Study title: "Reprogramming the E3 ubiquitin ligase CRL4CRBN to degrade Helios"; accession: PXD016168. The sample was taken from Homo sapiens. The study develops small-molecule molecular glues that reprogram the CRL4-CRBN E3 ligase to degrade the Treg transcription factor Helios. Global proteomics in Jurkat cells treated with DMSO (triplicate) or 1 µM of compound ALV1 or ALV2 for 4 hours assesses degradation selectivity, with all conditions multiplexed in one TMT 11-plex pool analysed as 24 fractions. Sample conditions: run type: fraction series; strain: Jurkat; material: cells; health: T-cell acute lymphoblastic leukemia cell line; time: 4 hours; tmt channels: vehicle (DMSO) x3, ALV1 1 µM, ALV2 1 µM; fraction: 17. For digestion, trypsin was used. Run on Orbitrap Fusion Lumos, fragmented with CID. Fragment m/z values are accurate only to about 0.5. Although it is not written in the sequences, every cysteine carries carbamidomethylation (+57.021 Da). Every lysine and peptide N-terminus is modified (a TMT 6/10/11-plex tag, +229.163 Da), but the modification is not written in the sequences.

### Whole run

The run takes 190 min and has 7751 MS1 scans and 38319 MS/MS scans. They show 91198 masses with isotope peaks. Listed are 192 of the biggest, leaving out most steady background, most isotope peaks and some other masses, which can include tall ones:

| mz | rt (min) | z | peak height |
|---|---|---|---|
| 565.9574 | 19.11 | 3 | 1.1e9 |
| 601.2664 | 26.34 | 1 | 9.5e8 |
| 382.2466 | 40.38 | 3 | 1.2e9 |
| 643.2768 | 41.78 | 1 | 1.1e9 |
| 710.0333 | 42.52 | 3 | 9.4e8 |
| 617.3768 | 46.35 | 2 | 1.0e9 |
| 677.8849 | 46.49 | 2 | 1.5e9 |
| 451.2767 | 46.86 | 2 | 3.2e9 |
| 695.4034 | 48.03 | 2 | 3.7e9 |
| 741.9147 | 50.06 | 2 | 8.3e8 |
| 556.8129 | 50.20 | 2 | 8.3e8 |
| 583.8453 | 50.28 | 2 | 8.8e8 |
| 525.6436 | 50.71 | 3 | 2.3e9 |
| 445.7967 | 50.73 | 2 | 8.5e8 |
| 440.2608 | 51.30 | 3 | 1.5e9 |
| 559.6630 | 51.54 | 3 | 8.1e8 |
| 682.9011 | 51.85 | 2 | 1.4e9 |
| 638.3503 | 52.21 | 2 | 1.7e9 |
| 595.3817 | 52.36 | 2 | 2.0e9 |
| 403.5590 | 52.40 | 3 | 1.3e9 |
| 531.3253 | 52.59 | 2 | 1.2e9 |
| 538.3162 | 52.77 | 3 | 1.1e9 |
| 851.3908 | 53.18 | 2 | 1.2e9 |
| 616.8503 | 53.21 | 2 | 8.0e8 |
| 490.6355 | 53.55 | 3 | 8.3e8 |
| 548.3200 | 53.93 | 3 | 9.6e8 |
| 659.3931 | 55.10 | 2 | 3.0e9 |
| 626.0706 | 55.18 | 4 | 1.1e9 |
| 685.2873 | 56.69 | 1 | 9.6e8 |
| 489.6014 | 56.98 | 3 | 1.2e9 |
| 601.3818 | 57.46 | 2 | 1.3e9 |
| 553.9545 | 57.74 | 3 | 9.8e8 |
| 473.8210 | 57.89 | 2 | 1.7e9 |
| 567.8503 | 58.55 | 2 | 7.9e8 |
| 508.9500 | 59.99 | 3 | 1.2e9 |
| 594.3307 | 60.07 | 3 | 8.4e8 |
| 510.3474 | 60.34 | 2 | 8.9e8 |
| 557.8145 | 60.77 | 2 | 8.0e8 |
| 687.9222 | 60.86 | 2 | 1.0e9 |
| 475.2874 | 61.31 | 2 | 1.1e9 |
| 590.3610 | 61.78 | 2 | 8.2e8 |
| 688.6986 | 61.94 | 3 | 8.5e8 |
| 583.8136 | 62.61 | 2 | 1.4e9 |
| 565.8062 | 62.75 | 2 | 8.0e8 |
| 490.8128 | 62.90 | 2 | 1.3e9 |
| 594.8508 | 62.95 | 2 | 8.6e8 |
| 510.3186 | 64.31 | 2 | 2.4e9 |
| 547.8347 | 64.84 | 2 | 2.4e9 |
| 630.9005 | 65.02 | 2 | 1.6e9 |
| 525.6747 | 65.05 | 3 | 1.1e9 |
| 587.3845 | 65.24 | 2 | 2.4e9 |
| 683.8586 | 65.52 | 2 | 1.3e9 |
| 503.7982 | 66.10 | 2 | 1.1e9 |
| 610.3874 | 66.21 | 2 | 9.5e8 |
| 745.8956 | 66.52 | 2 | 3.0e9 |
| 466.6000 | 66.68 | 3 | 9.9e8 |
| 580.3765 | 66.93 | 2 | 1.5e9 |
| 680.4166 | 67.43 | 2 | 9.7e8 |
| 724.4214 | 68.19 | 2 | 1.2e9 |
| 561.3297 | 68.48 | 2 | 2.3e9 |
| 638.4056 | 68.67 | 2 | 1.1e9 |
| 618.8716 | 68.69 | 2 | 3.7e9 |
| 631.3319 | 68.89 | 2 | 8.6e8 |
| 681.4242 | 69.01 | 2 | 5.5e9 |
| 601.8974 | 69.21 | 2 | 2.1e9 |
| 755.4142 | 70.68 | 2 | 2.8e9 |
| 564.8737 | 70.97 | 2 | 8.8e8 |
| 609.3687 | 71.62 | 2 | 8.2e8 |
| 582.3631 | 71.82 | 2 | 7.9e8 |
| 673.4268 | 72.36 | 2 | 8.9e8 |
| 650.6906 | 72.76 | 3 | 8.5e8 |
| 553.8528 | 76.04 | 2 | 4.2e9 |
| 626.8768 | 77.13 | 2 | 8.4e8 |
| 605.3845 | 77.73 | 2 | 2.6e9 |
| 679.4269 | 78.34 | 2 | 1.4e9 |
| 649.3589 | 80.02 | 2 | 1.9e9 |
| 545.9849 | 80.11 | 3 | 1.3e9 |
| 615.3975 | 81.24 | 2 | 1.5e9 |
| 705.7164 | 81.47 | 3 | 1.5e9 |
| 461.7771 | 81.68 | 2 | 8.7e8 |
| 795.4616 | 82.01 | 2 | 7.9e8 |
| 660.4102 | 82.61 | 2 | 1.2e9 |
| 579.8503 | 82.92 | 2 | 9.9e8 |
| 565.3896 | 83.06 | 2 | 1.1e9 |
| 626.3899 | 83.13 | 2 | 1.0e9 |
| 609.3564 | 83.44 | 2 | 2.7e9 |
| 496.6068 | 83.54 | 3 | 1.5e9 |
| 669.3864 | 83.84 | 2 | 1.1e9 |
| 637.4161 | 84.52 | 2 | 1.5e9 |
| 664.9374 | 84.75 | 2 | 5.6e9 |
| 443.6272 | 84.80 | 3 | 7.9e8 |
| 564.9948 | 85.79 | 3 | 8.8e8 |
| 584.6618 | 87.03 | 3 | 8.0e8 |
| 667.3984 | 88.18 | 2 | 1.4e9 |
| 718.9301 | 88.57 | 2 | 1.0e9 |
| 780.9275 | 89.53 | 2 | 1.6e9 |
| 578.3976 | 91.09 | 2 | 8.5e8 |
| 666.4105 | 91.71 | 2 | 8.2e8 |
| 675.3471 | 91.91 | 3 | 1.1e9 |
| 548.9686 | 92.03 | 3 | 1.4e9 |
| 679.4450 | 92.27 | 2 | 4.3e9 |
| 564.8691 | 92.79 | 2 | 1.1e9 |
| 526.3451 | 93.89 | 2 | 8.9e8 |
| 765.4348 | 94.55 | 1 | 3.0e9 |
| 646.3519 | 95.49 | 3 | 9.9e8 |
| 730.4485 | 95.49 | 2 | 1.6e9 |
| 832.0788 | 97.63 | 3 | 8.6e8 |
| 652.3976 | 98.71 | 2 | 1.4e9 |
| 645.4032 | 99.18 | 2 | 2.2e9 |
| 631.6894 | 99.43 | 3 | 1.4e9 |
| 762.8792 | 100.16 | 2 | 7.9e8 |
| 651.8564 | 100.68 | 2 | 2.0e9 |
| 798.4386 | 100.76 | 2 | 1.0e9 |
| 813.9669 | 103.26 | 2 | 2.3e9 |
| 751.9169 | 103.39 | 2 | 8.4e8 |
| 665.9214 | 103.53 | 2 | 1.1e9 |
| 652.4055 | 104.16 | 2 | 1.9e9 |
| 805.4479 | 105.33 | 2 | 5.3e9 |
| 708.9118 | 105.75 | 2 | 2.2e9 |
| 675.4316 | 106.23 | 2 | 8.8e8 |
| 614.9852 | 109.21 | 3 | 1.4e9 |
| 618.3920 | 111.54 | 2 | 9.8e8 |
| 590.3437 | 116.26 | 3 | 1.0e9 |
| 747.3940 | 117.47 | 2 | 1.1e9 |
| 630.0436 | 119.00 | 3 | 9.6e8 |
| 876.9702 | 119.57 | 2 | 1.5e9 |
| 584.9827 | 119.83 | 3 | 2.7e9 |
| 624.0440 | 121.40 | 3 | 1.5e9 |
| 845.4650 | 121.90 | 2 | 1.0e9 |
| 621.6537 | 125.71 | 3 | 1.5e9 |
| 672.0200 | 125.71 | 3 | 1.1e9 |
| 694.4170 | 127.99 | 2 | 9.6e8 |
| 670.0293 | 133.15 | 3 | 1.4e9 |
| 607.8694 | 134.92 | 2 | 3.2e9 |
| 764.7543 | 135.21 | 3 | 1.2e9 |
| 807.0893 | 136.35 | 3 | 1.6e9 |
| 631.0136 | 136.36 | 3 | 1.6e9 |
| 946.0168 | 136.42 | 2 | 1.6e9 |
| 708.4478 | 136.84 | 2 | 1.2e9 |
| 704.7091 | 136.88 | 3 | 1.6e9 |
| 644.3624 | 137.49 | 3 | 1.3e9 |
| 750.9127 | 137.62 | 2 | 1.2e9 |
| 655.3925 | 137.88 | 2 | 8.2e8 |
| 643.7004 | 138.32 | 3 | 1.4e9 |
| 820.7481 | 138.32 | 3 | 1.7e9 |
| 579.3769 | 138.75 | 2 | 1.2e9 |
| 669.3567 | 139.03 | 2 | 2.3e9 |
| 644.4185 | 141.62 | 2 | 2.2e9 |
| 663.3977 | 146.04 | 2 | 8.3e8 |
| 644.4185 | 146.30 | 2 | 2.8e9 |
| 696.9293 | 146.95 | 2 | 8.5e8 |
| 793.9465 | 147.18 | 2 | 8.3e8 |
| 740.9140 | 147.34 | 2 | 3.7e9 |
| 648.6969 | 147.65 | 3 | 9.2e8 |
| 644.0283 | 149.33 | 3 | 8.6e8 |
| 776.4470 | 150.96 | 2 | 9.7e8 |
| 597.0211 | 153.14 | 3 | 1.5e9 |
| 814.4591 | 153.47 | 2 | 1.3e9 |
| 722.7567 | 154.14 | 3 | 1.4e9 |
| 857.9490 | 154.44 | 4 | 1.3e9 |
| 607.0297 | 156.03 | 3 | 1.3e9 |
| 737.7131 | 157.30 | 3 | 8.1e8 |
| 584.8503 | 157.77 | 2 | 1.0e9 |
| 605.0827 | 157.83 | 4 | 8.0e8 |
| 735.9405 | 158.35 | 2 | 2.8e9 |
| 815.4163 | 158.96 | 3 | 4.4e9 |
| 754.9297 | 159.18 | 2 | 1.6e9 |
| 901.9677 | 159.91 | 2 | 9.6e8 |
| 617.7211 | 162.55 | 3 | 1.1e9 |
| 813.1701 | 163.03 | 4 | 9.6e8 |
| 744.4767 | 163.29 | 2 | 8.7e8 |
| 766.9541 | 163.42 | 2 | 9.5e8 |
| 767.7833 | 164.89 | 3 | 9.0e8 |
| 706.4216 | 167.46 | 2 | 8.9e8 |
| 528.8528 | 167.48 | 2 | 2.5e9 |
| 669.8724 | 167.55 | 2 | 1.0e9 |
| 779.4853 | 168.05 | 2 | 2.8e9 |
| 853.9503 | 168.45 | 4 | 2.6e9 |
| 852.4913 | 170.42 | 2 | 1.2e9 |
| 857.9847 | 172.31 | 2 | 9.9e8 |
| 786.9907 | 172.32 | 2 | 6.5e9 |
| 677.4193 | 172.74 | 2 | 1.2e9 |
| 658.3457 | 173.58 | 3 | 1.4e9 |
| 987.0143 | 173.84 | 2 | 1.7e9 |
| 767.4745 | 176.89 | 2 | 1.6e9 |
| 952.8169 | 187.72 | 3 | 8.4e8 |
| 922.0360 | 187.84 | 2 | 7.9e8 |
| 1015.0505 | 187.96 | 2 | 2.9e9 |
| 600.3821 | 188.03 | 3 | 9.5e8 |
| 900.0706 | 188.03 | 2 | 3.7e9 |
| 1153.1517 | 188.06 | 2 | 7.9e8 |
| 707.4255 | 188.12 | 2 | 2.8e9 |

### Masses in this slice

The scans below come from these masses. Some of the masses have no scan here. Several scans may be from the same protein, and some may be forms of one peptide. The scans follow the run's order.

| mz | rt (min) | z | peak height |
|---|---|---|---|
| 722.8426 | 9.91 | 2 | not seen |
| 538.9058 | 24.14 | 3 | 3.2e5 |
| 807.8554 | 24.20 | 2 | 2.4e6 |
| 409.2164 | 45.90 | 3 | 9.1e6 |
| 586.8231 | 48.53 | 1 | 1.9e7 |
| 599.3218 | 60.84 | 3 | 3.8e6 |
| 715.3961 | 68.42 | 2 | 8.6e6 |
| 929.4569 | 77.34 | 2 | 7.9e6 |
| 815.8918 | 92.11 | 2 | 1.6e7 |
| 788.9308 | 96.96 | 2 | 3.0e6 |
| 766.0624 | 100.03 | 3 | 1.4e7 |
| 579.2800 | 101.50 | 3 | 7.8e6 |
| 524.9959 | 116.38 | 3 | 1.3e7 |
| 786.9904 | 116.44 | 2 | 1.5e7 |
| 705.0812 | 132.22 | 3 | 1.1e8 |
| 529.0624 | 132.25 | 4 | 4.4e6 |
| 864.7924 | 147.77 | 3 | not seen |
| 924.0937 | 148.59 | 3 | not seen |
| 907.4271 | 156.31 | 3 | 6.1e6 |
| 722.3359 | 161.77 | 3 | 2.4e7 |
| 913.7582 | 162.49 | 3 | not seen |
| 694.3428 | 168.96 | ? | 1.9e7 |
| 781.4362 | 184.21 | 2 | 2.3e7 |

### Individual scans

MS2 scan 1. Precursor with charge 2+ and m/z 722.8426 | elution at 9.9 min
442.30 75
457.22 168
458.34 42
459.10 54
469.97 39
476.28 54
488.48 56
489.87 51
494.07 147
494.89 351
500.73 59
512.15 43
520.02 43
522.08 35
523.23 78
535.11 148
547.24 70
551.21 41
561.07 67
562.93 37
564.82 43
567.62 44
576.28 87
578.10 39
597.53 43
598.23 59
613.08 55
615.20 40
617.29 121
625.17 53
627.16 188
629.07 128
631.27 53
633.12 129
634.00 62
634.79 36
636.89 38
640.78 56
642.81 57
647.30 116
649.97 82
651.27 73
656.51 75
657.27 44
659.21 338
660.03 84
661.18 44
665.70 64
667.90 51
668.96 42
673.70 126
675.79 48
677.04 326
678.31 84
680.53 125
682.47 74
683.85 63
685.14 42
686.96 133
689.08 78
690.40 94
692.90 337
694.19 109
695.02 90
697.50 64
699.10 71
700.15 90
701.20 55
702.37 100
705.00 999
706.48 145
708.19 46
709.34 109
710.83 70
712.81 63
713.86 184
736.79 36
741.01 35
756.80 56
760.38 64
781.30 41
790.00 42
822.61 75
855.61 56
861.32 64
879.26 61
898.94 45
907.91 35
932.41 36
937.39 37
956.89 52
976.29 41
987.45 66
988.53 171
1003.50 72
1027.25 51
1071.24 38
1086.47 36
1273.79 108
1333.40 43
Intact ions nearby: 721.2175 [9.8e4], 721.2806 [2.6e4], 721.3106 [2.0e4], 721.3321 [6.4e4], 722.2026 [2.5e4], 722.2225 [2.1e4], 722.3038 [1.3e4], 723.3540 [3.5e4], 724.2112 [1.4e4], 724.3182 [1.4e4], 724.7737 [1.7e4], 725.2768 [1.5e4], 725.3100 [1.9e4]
Suggested sequence: no confident match

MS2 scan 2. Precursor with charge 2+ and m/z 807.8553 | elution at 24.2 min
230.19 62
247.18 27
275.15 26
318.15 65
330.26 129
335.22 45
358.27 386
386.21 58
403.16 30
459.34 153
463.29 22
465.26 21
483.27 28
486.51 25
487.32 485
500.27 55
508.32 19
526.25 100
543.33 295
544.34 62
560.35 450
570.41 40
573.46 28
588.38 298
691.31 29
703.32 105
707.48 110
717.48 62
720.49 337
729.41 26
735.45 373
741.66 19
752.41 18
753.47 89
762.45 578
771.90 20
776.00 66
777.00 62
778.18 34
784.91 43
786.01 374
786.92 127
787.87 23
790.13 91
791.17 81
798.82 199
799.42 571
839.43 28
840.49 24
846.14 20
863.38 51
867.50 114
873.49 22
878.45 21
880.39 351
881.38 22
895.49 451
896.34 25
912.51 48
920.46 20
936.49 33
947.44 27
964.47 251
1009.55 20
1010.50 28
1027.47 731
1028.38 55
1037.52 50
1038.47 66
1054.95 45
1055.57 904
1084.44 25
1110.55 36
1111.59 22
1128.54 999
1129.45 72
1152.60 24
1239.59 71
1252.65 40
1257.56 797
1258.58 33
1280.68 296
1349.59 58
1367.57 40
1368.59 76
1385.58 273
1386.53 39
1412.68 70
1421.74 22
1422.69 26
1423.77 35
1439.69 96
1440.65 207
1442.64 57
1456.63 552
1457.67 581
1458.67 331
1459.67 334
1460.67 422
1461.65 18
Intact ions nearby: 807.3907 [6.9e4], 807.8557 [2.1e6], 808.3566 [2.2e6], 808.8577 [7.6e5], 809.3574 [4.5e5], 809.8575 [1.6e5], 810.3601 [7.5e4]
Suggested sequence: QETFCCPQCR (prob. 99%)
From: E3 ubiquitin-protein ligase TRIM38 (TRIM38, O00635)
Peak assignments: 318.15 [y2-NH3+] | 330.26 [a1+] | 335.22 [y2+] | 358.27 [b1+] | 459.34 [a2+] | 463.29 [y3+] | 487.32 [b2+] | 543.33 [y4-NH3+] | 544.34 [y4-NH3+ isotope] | 560.35 [y4+ or a3+] | 570.41 [b3-H2O+] | 588.38 [b3+] | 703.32 [y5-NH3+] | 707.48 [a4+] | 717.48 [b4-H2O+] | 720.49 [y5+] | 735.45 [b4+] | 798.82 [precursor-H2O++] | 863.38 [y6-NH3+] | 867.50 [a5+] | 878.45 [b5-NH3+] | 880.39 [y6+] | 881.38 [y6+ isotope] | 895.49 [b5+] | 896.34 [b5+ isotope] | 1009.55 [y7-H2O+] | 1010.50 [y7-NH3+] | 1027.47 [y7+] | 1028.38 [y7+ isotope] | 1037.52 [b6-H2O+] | 1038.47 [b6-NH3+] | 1055.57 [b6+] | 1110.55 [y8-H2O+] | 1111.59 [y8-H2O+ isotope] | 1128.54 [y8+] | 1129.45 [y8+ isotope] | 1152.60 [b7+] | 1239.59 [y9-H2O+] | 1252.65 [a8+] | 1257.56 [y9+] | 1258.58 [y9+ isotope] | 1280.68 [b8+] | 1412.68 [a9+] | 1422.69 [b9-H2O+] | 1440.65 [b9+]

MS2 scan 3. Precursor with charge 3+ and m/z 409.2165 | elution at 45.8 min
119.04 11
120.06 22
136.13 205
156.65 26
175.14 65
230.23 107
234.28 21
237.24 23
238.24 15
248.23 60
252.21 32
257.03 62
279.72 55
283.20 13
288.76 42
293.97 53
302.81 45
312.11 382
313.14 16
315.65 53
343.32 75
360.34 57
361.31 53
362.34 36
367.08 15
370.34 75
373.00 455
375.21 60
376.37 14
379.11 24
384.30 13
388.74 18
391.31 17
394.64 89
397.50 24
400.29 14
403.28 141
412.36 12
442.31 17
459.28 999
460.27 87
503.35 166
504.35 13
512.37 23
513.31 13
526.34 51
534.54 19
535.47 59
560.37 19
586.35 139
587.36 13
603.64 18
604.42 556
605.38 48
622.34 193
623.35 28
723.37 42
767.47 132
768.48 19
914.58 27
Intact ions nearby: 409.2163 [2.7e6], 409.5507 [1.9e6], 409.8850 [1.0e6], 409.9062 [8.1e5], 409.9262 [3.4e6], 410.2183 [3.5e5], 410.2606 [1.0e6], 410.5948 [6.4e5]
Suggested sequence: ICTYFHR (prob. 99%)
From: Denticleless protein homolog (DTL, Q9NZJ0)
Peak assignments: 120.06 [imm F] | 136.13 [imm Y] | 156.65 [y2++] | 175.14 [y1+] | 230.23 [y3++] | 312.11 [y2+ or y4++] | 343.32 [b1+] | 375.21 [b4-H2O++] | 403.28 [precursor-H2O+++] | 459.28 [y3+] | 460.27 [y3+ isotope] | 503.35 [b2+] | 504.35 [b2+ isotope] | 526.34 [b6++] | 586.35 [b3-H2O+] | 587.36 [b3-H2O+ isotope] | 604.42 [b3+] | 605.38 [b3+ isotope] | 622.34 [y4+] | 623.35 [y4+ isotope] | 723.37 [y5+] | 767.47 [b4+] | 768.48 [b4+ isotope] | 914.58 [b5+]

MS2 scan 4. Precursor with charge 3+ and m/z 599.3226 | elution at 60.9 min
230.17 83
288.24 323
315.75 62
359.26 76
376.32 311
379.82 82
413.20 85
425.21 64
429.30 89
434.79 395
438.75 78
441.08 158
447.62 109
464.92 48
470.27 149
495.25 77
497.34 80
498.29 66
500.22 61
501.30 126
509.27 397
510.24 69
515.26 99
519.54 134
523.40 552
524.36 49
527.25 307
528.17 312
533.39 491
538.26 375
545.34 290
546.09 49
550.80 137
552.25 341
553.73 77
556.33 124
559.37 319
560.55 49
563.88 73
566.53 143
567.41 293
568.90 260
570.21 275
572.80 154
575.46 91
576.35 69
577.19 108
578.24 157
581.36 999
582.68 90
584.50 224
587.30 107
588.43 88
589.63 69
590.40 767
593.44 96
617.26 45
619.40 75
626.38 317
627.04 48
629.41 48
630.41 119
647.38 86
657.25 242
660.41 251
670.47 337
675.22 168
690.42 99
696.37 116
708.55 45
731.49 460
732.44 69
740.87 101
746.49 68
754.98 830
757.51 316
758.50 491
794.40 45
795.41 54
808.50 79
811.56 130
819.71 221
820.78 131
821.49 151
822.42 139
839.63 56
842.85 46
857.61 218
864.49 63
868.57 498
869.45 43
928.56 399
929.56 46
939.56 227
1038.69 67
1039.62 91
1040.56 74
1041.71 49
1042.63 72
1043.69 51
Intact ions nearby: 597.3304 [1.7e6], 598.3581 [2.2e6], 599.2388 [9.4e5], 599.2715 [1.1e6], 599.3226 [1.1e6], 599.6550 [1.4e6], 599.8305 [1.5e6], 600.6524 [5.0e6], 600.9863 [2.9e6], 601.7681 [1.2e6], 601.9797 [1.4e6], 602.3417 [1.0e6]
Suggested sequence: SLEAQVAHADQQ[Deamidated]LR (prob. 90%) / SLEAQVAHADQ[Deamidated]QLR (prob. 5%)
Too few site-determining ions to place the modification firmly.
From: Nuclear mitotic apparatus protein 1 (NUMA1, Q14980)
Peak assignments (best match): 288.24 [y2+] | 434.79 [y7++] | 464.92 [b7++] | 470.27 [y8++] | 527.25 [y4-H2O+] | 533.39 [b8++] | 545.34 [y4+] | 559.37 [b3+] | 560.55 [b3+ isotope] | 568.90 [b9++] | 593.44 [precursor-H2O+++] | 619.40 [y11++] | 626.38 [b10++] | 630.41 [b4+] | 660.41 [y5+] | 690.42 [b11++] | 731.49 [y6+] | 732.44 [y6+ isotope] | 740.87 [y13++] | 754.98 [b12++] | 758.50 [b5+] | 811.56 [b13++] | 857.61 [b6+] | 868.57 [y7+] | 869.45 [y7+ isotope] | 928.56 [b7+] | 929.56 [b7+ isotope] | 939.56 [y8+] | 1038.69 [y9+]

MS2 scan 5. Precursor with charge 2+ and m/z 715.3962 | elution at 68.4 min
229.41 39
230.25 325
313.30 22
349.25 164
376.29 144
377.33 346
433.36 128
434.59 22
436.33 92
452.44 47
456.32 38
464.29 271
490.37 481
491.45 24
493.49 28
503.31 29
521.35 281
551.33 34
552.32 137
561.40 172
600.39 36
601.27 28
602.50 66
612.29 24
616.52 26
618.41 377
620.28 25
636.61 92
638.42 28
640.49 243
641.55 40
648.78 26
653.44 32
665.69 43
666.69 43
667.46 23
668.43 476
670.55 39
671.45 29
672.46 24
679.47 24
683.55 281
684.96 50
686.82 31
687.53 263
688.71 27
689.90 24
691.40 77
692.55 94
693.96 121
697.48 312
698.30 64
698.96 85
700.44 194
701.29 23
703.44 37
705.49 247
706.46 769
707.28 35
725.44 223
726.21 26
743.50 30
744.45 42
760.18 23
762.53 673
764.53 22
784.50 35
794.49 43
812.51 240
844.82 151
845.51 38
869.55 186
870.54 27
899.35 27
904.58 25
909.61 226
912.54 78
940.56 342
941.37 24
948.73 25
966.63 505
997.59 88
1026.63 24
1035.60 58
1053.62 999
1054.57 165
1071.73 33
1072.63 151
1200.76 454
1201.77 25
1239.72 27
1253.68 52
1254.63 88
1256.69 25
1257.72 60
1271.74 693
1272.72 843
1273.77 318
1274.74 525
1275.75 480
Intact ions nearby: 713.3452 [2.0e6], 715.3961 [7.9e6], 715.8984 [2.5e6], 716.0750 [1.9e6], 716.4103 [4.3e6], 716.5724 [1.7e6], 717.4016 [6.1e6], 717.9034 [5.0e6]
Suggested sequence: FSGFGSGAGGK (prob. 99%)
From: Nuclear pore complex protein Nup50 (NUP50, Q9UKX7)
Peak assignments: 349.25 [a1+] | 376.29 [y1+] | 377.33 [b1+] | 433.36 [y2+] | 436.33 [a2+] | 464.29 [b2+] | 490.37 [y3+] | 491.45 [y3+ isotope] | 503.31 [b3-H2O+] | 521.35 [b3+] | 561.40 [y4+] | 618.41 [y5+] | 640.49 [a4+] | 668.43 [b4+] | 687.53 [y6-H2O+] | 688.71 [y6-H2O+ isotope] | 705.49 [y6+] | 706.46 [precursor-H2O++] | 725.44 [b5+] | 744.45 [y7-H2O+] | 762.53 [y7+] | 784.50 [a6+] | 794.49 [b6-H2O+] | 812.51 [b6+] | 869.55 [b7+] | 870.54 [b7+ isotope] | 909.61 [y8+] | 912.54 [a8+] | 940.56 [b8+] | 941.37 [b8+ isotope] | 966.63 [y9+] | 997.59 [b9+] | 1026.63 [a10+] | 1035.60 [y10-H2O+] | 1053.62 [y10+]

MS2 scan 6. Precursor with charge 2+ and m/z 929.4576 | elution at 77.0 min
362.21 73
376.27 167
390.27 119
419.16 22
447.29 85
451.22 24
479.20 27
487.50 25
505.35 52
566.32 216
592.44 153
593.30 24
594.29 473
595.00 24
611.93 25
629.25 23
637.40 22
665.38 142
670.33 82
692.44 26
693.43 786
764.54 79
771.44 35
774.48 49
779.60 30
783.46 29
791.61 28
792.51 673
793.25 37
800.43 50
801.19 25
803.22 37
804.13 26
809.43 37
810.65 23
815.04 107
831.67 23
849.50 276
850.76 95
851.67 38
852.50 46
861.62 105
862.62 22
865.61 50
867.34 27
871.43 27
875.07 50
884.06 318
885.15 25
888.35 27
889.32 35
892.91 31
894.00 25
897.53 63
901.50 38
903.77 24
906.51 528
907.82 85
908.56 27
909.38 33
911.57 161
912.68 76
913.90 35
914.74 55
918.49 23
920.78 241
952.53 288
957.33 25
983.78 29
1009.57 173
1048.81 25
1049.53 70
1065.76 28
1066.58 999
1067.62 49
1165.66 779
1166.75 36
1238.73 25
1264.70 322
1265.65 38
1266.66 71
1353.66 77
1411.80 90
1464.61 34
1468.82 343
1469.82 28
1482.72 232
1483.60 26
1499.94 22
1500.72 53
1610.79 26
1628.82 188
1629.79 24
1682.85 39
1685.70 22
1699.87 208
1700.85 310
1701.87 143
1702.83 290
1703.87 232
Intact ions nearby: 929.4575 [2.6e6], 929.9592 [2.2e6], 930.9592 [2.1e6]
Suggested sequence: CGFVVCGPCSEK (prob. 99%)
From: Pleckstrin homology domain-containing family F member 2 (PLEKHF2, Q9H8W4)
Peak assignments: 362.21 [a1+] | 376.27 [y1+] | 390.27 [b1+] | 447.29 [b2+] | 505.35 [y2+] | 566.32 [a3+] | 592.44 [y3+] | 593.30 [y3+ isotope] | 594.29 [b3+] | 665.38 [a4+] | 693.43 [b4+] | 764.54 [a5+] | 774.48 [b5-H2O+] | 792.51 [b5+] | 849.50 [y5+] | 906.51 [y6+] | 920.78 [precursor-H2O++] | 952.53 [b6+] | 1009.57 [b7+] | 1049.53 [y7-NH3+] | 1066.58 [y7+] | 1067.62 [y7+ isotope] | 1165.66 [y8+] | 1166.75 [y8+ isotope] | 1264.70 [y9+] | 1265.65 [y9+ isotope] | 1266.66 [b9+] | 1353.66 [b10+] | 1411.80 [y10+] | 1464.61 [b11-H2O+] | 1468.82 [y11+] | 1469.82 [y11+ isotope] | 1482.72 [b11+] | 1483.60 [b11+ isotope]

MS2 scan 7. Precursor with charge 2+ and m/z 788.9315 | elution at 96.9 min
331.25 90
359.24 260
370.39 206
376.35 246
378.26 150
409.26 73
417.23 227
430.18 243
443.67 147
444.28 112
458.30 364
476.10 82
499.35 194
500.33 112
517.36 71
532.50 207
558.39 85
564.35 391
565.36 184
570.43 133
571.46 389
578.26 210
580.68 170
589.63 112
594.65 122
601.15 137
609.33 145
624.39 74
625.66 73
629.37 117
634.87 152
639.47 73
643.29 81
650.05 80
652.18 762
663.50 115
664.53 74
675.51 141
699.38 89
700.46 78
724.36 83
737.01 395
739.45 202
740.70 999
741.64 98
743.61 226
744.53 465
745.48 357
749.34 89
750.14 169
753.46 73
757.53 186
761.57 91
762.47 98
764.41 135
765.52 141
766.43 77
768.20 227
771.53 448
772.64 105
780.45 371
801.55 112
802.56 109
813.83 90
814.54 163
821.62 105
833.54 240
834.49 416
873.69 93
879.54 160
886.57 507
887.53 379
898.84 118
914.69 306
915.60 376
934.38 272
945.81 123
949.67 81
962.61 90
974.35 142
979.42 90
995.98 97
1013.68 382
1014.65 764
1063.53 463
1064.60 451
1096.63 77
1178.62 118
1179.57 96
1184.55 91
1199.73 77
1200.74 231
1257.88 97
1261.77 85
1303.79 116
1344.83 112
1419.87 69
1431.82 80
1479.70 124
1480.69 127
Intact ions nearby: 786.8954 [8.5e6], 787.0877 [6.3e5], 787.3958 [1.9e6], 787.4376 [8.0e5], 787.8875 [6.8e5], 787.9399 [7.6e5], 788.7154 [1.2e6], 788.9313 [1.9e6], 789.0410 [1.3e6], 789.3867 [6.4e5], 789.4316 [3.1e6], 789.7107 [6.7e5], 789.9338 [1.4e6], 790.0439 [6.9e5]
Suggested sequence: unidentified

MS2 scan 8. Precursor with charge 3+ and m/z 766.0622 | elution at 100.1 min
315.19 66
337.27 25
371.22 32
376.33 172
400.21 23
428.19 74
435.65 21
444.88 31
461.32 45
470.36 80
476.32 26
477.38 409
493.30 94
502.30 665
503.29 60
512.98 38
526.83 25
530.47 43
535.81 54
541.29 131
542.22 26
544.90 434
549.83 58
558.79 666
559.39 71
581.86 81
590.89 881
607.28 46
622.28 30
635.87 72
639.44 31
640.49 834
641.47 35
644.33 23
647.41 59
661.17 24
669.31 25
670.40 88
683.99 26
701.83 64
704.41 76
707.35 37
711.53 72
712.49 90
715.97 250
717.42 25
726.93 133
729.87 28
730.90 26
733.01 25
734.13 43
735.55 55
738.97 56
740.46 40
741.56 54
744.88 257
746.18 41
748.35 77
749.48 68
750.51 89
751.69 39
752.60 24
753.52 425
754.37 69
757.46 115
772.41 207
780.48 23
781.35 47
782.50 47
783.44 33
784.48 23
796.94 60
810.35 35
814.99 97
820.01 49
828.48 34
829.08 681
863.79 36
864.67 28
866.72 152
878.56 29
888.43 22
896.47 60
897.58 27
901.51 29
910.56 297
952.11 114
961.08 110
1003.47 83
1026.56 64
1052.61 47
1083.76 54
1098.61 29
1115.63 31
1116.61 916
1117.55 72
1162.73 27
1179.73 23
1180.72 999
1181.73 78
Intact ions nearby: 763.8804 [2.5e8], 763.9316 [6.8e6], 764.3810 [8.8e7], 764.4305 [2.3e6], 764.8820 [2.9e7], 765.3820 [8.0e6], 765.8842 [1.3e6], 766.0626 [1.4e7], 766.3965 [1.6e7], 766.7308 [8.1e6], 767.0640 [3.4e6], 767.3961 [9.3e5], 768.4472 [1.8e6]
Suggested sequence: TGDHTM[Oxidation]DIPGCLLYTK (prob. 98%)
From: Queuine tRNA-ribosyltransferase accessory subunit 2 (QTRT2, Q9H974)
Peak assignments: 376.33 [y1+] | 477.38 [y2+] | 493.30 [b7-H2O++] | 502.30 [b7++] | 558.79 [b8++] | 581.86 [y8-H2O++] | 590.89 [y8++] | 635.87 [b10++] | 640.49 [y3+] | 641.47 [y3+ isotope] | 647.41 [y9++] | 715.97 [b11++] | 735.55 [y4-H2O+] | 753.52 [y4+] | 754.37 [y4+ isotope] | 772.41 [b12++] | 829.08 [b13++ or y12++] | 866.72 [y5+] | 888.43 [b6+] | 910.56 [b14++] | 952.11 [b15-H2O++] | 961.08 [b15++] | 1003.47 [b7+] | 1026.56 [y6+] | 1083.76 [y7+] | 1116.61 [b8+] | 1117.55 [b8+ isotope] | 1180.72 [y8+] | 1181.73 [y8+ isotope]

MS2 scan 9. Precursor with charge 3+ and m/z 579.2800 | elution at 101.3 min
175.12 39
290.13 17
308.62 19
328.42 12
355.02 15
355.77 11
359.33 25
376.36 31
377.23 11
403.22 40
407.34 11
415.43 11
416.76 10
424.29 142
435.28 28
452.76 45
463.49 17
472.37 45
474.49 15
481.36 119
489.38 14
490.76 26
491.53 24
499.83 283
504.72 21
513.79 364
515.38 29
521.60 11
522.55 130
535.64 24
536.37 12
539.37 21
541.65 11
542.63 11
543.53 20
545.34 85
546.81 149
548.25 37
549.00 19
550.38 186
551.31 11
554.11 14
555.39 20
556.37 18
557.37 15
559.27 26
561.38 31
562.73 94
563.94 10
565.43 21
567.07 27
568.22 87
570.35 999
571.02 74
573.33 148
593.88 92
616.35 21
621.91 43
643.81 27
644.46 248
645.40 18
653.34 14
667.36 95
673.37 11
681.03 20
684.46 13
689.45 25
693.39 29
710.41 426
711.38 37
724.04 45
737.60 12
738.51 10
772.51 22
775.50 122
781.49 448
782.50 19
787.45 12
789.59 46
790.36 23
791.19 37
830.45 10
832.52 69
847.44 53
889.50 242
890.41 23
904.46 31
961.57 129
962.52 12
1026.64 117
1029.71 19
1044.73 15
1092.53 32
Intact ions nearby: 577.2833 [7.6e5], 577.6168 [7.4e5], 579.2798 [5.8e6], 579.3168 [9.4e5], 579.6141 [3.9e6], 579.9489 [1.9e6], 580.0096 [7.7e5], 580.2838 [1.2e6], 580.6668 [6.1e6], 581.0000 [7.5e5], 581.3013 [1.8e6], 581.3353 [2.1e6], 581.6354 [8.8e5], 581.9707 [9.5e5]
Suggested sequence: EWVMGGHCFLDR (prob. 99%)
From: Myotubularin-related protein 12 (MTMR12, Q9C0I1)
Peak assignments: 175.12 [y1+] | 359.33 [b1+] | 403.22 [y3+] | 424.29 [y6++] | 452.76 [y7++] | 481.36 [y8++] | 513.79 [b7++] | 545.34 [b2+] | 546.81 [y9++] | 550.38 [y4+] | 551.31 [y4+ isotope] | 573.33 [precursor-H2O+++] | 593.88 [b8++] | 644.46 [b3+] | 645.40 [b3+ isotope] | 667.36 [b9++] | 689.45 [y11++] | 693.39 [y5-NH3+] | 710.41 [y5+] | 711.38 [y5+ isotope] | 724.04 [b10++] | 775.50 [b4+] | 781.49 [b11++] | 832.52 [b5+] | 847.44 [y6+] | 889.50 [b6+] | 890.41 [b6+ isotope] | 904.46 [y7+] | 961.57 [y8+] | 962.52 [y8+ isotope] | 1026.64 [b7+] | 1092.53 [y9+]

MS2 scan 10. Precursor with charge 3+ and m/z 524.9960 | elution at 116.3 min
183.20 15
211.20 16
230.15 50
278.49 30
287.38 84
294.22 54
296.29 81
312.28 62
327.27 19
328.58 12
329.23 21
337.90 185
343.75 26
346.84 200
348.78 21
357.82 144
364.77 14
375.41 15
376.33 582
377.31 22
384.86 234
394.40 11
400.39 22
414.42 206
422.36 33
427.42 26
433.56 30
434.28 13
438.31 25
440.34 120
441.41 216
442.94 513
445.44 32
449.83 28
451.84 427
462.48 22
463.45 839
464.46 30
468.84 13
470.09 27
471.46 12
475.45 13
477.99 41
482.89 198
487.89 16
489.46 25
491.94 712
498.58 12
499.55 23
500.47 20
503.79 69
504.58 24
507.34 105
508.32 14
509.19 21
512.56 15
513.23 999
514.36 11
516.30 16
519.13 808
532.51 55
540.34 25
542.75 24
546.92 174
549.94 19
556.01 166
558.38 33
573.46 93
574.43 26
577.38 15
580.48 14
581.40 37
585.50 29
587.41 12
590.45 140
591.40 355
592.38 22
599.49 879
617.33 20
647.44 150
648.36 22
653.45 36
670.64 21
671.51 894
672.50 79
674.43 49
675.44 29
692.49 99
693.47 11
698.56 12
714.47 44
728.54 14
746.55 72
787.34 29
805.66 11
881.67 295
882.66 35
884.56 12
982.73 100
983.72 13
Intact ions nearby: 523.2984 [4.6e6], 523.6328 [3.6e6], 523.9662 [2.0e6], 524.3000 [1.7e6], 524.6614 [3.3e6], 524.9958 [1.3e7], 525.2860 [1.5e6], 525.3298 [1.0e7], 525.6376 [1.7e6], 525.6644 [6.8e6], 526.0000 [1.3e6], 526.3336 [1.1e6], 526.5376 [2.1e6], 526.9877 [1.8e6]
Suggested sequence: QLSLPLTQSK (prob. 99%)
From: Myotubularin-related protein 12 (MTMR12, Q9C0I1)
Peak assignments: 296.29 [y3++] | 346.84 [y4++] | 376.33 [y1+] | 377.31 [y1+ isotope] | 384.86 [b5++] | 441.41 [b6++] | 442.94 [y6-H2O++] | 445.44 [y2-H2O+] | 451.84 [y6++] | 463.45 [y2+] | 464.46 [y2+ isotope] | 482.89 [b7-H2O++] | 491.94 [b7++] | 519.13 [precursor-H2O+++] | 546.92 [b8-H2O++] | 556.01 [b8++] | 558.38 [b3+] | 573.46 [y3-H2O+] | 590.45 [b9-H2O++] | 591.40 [y3+] | 592.38 [y3+ isotope] | 599.49 [b9++] | 653.45 [b4-H2O+] | 671.51 [b4+] | 672.50 [b4+ isotope] | 674.43 [y4-H2O+] | 692.49 [y4+] | 693.47 [y4+ isotope] | 881.67 [b6+] | 882.66 [b6+ isotope] | 982.73 [b7+] | 983.72 [b7+ isotope]

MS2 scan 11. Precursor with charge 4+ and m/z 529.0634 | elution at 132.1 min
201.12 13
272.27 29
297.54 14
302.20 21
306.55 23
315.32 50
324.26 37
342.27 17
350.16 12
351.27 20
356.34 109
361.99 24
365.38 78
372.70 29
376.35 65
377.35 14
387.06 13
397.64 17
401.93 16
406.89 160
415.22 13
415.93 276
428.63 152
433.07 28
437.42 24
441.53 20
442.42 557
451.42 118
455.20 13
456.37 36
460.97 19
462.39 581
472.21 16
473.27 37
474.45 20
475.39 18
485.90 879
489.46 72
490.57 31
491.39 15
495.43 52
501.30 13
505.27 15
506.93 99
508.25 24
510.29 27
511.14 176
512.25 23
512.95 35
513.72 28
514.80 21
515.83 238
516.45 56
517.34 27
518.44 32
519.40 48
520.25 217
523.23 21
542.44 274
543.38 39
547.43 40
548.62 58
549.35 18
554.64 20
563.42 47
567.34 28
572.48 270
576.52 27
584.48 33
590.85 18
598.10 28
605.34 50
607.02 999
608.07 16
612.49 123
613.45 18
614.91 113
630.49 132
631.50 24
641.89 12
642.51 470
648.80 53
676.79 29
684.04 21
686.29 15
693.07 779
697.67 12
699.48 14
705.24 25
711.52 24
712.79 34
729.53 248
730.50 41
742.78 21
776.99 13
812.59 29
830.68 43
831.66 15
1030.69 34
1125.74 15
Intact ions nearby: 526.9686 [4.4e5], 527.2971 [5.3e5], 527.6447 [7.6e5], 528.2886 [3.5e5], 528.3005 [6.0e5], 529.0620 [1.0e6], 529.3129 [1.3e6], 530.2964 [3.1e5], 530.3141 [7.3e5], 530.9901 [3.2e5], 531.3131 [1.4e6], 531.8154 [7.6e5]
Suggested sequence: LLSSVTAELPEDKPR (prob. 99%)
From: Queuine tRNA-ribosyltransferase accessory subunit 2 (QTRT2, Q9H974)
Peak assignments: 272.27 [y2+] | 415.93 [b6++] | 442.42 [b7-H2O++] | 451.42 [b7++] | 456.37 [b2+] | 462.39 [y10+++] | 485.90 [y6++] | 506.93 [b8-H2O++] | 515.83 [b8++] | 542.44 [y7++] | 572.48 [b9++] | 607.02 [y8++] | 630.49 [b4+] | 631.50 [b4+ isotope] | 642.51 [y9++] | 693.07 [y10++] | 711.52 [b5-H2O+] | 729.53 [b5+] | 730.50 [b5+ isotope] | 812.59 [b6-H2O+] | 830.68 [b6+] | 831.66 [b6+ isotope] | 1030.69 [b8+]

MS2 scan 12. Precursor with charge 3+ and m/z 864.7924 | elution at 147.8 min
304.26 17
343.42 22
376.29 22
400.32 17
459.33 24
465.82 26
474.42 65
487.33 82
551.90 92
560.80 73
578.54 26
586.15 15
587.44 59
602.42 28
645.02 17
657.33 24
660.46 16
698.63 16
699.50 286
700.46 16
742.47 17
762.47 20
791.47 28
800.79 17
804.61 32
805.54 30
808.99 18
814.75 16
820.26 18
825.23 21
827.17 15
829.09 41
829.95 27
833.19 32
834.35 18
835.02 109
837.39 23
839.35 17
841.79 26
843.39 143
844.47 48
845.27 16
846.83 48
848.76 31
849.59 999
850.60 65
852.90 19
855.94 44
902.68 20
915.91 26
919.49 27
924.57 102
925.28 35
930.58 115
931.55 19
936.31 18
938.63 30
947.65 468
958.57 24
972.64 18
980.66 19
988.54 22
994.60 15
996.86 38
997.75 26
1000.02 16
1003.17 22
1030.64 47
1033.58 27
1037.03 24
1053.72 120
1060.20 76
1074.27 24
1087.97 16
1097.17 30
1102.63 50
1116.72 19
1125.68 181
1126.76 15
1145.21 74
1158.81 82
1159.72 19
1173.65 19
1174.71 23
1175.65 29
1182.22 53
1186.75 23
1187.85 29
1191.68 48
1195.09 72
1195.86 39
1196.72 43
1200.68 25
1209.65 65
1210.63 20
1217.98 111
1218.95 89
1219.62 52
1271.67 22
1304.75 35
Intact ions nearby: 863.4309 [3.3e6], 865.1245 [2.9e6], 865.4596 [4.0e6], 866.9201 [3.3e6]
Suggested sequence: LGSPDYGNSALLS[Formyl]LPGYRPTTR (prob. 45%) / LGSPDYGNSALLSLPGYRPTT[Formyl]R (prob. 25%)
Too few site-determining ions to place the modification firmly.
From: Nuclear mitotic apparatus protein 1 (NUMA1, Q14980), if the peptide is right
Peak assignments (best match): 343.42 [b1+] | 474.42 [y4+] | 487.33 [b3+] | 699.50 [b5+] | 700.46 [b5+ isotope] | 919.49 [b7+] | 930.58 [y8-NH3+] | 931.55 [y8-NH3+ isotope] | 947.65 [y8+] | 1033.58 [b8+] | 1053.72 [y19++] | 1060.20 [b18++] | 1097.17 [y20++] | 1102.63 [b9-H2O+] | 1125.68 [y21++] | 1174.71 [b10-NH3+] | 1175.65 [y10+] | 1191.68 [b10+] | 1304.75 [b11+]

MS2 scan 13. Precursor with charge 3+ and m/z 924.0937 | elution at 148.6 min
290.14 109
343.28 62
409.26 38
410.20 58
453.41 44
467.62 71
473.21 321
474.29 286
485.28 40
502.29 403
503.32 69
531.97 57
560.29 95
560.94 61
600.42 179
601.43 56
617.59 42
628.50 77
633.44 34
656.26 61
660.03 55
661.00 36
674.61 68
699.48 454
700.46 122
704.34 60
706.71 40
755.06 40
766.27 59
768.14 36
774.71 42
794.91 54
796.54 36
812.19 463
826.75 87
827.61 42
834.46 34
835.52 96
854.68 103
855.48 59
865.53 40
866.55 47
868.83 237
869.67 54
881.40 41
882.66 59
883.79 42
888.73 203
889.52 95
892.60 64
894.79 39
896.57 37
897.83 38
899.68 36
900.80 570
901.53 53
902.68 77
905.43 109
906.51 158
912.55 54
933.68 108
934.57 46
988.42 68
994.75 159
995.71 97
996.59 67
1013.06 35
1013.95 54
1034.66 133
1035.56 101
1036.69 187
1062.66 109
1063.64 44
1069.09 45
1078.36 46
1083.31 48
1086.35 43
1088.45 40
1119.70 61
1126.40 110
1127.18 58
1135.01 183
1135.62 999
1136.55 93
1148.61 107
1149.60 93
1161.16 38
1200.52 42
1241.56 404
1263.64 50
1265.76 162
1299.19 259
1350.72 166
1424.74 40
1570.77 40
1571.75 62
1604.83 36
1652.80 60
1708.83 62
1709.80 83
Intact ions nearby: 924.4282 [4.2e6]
Suggested sequence: LQEVPHEGPMCDLLW[Dioxidation]SDPDDR (prob. 90%)
From: Serine/threonine-protein phosphatase 2A catalytic subunit alpha isoform (PPP2CA, P67775) (or a close relative)
Peak assignments: 290.14 [y2+] | 343.28 [b1+] | 453.41 [b2-H2O+] | 485.28 [y4-NH3+] | 502.29 [y4+] | 503.32 [y4+ isotope] | 531.97 [b7++] | 560.29 [b8++] | 600.42 [b3+] | 601.43 [b3+ isotope] | 674.61 [b10++] | 699.48 [b4+] | 700.46 [b4+ isotope] | 704.34 [y6+] | 796.54 [b5+] | 812.19 [b12++] | 826.75 [y13++] | 854.68 [y14++] | 868.83 [b13++] | 905.43 [y7-NH3+] | 933.68 [b6+] | 934.57 [b6+ isotope] | 1036.69 [y17++] | 1062.66 [b7+] | 1063.64 [b7+ isotope] | 1119.70 [b8+] | 1126.40 [b17-H2O++ or b17-NH3++] | 1135.01 [b17++] | 1148.61 [y9+] | 1149.60 [y9+ isotope] | 1241.56 [b19++] | 1263.64 [y10+] | 1604.83 [b12-H2O+] | 1708.83 [y14+]

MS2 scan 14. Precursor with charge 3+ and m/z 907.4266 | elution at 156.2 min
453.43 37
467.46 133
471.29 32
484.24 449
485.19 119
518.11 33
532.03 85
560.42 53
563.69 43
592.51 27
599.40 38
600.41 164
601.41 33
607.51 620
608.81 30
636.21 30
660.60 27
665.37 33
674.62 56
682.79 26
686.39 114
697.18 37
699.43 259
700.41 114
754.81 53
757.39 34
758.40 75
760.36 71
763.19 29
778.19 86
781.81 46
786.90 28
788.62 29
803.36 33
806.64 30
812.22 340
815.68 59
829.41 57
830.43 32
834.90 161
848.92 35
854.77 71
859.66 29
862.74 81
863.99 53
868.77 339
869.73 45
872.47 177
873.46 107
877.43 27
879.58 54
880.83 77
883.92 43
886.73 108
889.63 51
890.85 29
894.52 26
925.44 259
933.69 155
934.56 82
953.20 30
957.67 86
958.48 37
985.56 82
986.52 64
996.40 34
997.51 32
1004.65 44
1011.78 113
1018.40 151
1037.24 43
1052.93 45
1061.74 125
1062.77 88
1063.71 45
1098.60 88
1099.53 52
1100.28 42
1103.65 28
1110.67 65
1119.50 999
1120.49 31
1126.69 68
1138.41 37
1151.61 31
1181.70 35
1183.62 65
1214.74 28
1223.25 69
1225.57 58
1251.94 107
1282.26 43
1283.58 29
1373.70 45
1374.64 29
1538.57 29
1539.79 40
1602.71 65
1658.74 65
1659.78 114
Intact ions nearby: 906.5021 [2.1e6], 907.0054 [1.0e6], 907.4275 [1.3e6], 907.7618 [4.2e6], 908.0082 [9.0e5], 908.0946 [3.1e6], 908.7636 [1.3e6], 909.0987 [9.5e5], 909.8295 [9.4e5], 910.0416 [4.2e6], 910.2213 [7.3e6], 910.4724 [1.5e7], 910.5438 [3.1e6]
Relative to scan 13, this peptide measures about 50.00 Da lighter. Recurring here: scan 13's b3+, b4+, b6+, b7++, b12++ and b13++. Shifted by that mass, divided by the ion's charge: scan 13's y9+ to 1098.60, y14+ to 1658.74, y17++ to 1011.78.
Suggested sequence: LQEVPHEGPMCDLLWSDPDD[Dehydrated]R (prob. 50%) / LQEVPHEGPMCDLLWSDPD[Dehydrated]DR (prob. 35%)
Too few site-determining ions to place the modification firmly.
From: Serine/threonine-protein phosphatase 2A catalytic subunit alpha isoform (PPP2CA, P67775) (or a close relative)
Peak assignments (best match): 453.43 [b2-H2O+] | 467.46 [b6++] | 471.29 [b2+] | 484.24 [y4+] | 485.19 [y4+ isotope] | 532.03 [b7++] | 599.40 [y5+] | 600.41 [b3+] | 601.41 [b3+ isotope] | 607.51 [y10++] | 686.39 [y6+] | 699.43 [b4+] | 700.41 [b4+ isotope] | 812.22 [b12++] | 868.77 [b13++] | 872.47 [y7+] | 873.46 [y7+ isotope] | 894.52 [y15++] | 925.44 [b14++] | 933.69 [b6+] | 934.56 [b6+ isotope] | 985.56 [y8+] | 986.52 [y8+ isotope] | 1011.78 [y17++] | 1018.40 [b15++] | 1061.74 [b16++] | 1098.60 [y9+] | 1099.53 [y9+ isotope] | 1119.50 [b17++ or b8+] | 1373.70 [y11+] | 1374.64 [y11+ isotope] | 1658.74 [y14+]

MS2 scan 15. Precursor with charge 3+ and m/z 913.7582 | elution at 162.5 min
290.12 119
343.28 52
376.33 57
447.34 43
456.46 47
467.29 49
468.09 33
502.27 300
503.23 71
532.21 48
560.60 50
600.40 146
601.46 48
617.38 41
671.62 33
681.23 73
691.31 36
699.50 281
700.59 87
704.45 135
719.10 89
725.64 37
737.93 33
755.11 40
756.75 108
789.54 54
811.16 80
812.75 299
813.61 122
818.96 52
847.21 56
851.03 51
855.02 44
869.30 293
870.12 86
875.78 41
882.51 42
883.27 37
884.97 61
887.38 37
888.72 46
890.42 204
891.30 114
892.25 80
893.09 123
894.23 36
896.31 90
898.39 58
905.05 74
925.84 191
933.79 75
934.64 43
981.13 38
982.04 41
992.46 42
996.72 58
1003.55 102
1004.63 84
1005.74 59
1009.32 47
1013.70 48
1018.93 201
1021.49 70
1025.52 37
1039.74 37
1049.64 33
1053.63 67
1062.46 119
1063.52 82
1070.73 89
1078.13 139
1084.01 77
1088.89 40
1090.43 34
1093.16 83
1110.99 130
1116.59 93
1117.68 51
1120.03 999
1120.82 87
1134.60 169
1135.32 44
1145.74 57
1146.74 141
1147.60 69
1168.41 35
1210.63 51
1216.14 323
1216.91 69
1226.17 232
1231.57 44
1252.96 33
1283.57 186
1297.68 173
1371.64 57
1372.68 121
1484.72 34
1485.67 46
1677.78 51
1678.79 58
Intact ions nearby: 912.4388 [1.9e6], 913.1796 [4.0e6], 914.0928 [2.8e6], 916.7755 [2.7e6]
Suggested sequence: LQ[Deamidated]EVPHEGPMCDLLWSDPDDR (prob. 35%)
From: Serine/threonine-protein phosphatase 2A catalytic subunit alpha isoform (PPP2CA, P67775) (or a close relative), if the peptide is right
Peak assignments: 290.12 [y2+] | 343.28 [b1+] | 502.27 [y4+] | 503.23 [y4+ isotope] | 600.40 [y5-NH3+ or b9-H2O++] | 617.38 [y5+] | 704.45 [y6+] | 755.11 [b11++] | 756.75 [y19+++] | 812.75 [b12++] | 869.30 [b13++] | 890.42 [y7+] | 891.30 [y7+ isotope] | 925.84 [b14++] | 1003.55 [y8+] | 1018.93 [b15++] | 1062.46 [b16++] | 1110.99 [b17-H2O++ or b17-NH3++] | 1116.59 [y9+] | 1117.68 [y9+ isotope] | 1134.60 [y19++] | 1231.57 [y10+] | 1283.57 [b20++]

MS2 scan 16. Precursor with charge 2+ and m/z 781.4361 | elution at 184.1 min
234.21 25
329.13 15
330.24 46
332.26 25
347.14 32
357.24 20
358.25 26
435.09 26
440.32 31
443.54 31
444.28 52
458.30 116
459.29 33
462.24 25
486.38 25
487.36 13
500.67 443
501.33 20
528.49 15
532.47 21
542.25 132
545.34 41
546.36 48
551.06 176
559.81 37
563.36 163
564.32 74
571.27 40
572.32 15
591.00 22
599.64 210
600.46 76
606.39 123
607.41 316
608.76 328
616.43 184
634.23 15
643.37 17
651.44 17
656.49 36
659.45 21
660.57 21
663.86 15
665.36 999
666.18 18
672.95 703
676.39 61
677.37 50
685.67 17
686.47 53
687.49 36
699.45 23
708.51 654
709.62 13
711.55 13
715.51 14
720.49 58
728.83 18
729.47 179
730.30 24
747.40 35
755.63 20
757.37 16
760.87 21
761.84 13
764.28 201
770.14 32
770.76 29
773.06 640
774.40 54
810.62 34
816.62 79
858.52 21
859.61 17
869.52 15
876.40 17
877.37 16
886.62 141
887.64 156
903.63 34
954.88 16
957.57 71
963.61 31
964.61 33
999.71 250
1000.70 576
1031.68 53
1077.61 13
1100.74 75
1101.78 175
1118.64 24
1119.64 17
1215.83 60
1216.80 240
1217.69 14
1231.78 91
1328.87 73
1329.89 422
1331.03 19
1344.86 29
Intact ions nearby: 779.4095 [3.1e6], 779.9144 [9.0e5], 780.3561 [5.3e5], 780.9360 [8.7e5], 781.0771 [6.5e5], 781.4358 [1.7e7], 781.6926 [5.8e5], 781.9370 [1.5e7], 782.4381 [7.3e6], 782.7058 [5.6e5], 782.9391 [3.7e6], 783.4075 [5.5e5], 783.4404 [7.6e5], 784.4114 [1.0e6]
Suggested sequence: QQLSSLITDLQS (prob. 99%)
From: Nuclear mitotic apparatus protein 1 (NUMA1, Q14980)
Peak assignments: 234.21 [y2+] | 347.14 [y3+] | 358.25 [b1+] | 444.28 [y4-H2O+] | 458.30 [a2+] | 462.24 [y4+] | 486.38 [b2+] | 545.34 [y5-H2O+] | 546.36 [y5-NH3+] | 563.36 [y5+] | 564.32 [y5+ isotope] | 599.64 [b3+] | 600.46 [b3+ isotope] | 659.45 [y6-NH3+] | 676.39 [y6+] | 686.47 [b4+] | 755.63 [b5-H2O+] | 886.62 [b6+] | 963.61 [y9+] | 999.71 [b7+] | 1100.74 [b8+] | 1215.83 [b9+] | 1328.87 [b10+]

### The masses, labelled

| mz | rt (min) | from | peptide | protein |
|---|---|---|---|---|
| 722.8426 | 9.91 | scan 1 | unlabelled | - |
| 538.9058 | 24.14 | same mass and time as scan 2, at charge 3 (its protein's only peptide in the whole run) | QETFCCPQCR | TRIM38 (rests on one peptide) |
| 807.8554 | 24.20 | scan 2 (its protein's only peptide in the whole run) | QETFCCPQCR | TRIM38 (rests on one peptide) |
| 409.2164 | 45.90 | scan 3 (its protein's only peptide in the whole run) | ICTYFHR | DTL (rests on one peptide) |
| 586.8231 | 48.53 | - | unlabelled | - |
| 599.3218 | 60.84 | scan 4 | SLEAQVAHADQQ[Deamidated]LR (site uncertain) | NUMA1 |
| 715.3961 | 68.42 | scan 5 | FSGFGSGAGGK | NUP50 |
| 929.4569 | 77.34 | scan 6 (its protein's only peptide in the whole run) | CGFVVCGPCSEK | PLEKHF2 (rests on one peptide) |
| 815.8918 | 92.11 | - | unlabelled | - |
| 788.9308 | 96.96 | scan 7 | unlabelled | - |
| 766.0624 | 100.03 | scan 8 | TGDHTM[Oxidation]DIPGCLLYTK | QTRT2 |
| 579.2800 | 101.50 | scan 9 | EWVMGGHCFLDR | MTMR12 |
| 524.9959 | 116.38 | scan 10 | QLSLPLTQSK | MTMR12 |
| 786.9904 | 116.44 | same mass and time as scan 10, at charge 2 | QLSLPLTQSK | MTMR12 |
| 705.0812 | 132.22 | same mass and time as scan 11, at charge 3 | LLSSVTAELPEDKPR | QTRT2 |
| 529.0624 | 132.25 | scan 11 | LLSSVTAELPEDKPR | QTRT2 |
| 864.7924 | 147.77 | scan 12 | LGSPDYGNSALLS[Formyl]LPGYRPTTR (only a guess) | NUMA1, if the peptide is right |
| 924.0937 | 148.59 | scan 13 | LQEVPHEGPMCDLLW[Dioxidation]SDPDDR | PPP2CA (or a close relative) |
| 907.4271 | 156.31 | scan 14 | LQEVPHEGPMCDLLWSDPDD[Dehydrated]R (site uncertain) | PPP2CA (or a close relative) |
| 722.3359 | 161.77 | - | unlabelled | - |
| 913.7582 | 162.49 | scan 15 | LQ[Deamidated]EVPHEGPMCDLLWSDPDDR (only a guess) | PPP2CA (or a close relative), if the peptide is right |
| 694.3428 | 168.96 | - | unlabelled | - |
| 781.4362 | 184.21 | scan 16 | QQLSSLITDLQS | NUMA1 |

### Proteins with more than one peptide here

- Scans 4 and 16: 2 peptides of Nuclear mitotic apparatus protein 1 (NUMA1, Q14980). These scans cover residues 462-473 and 1682-1695 of its 2115 residues. Scan 12 may belong here too.
- Scans 8 and 11: 2 peptides of Queuine tRNA-ribosyltransferase accessory subunit 2 (QTRT2, Q9H974). These scans cover residues 23-38 and 235-249 of its 415 residues.
- Scans 9 and 10: 2 peptides of Myotubularin-related protein 12 (MTMR12, Q9C0I1). These scans cover residues 426-437 and 562-571 of its 747 residues.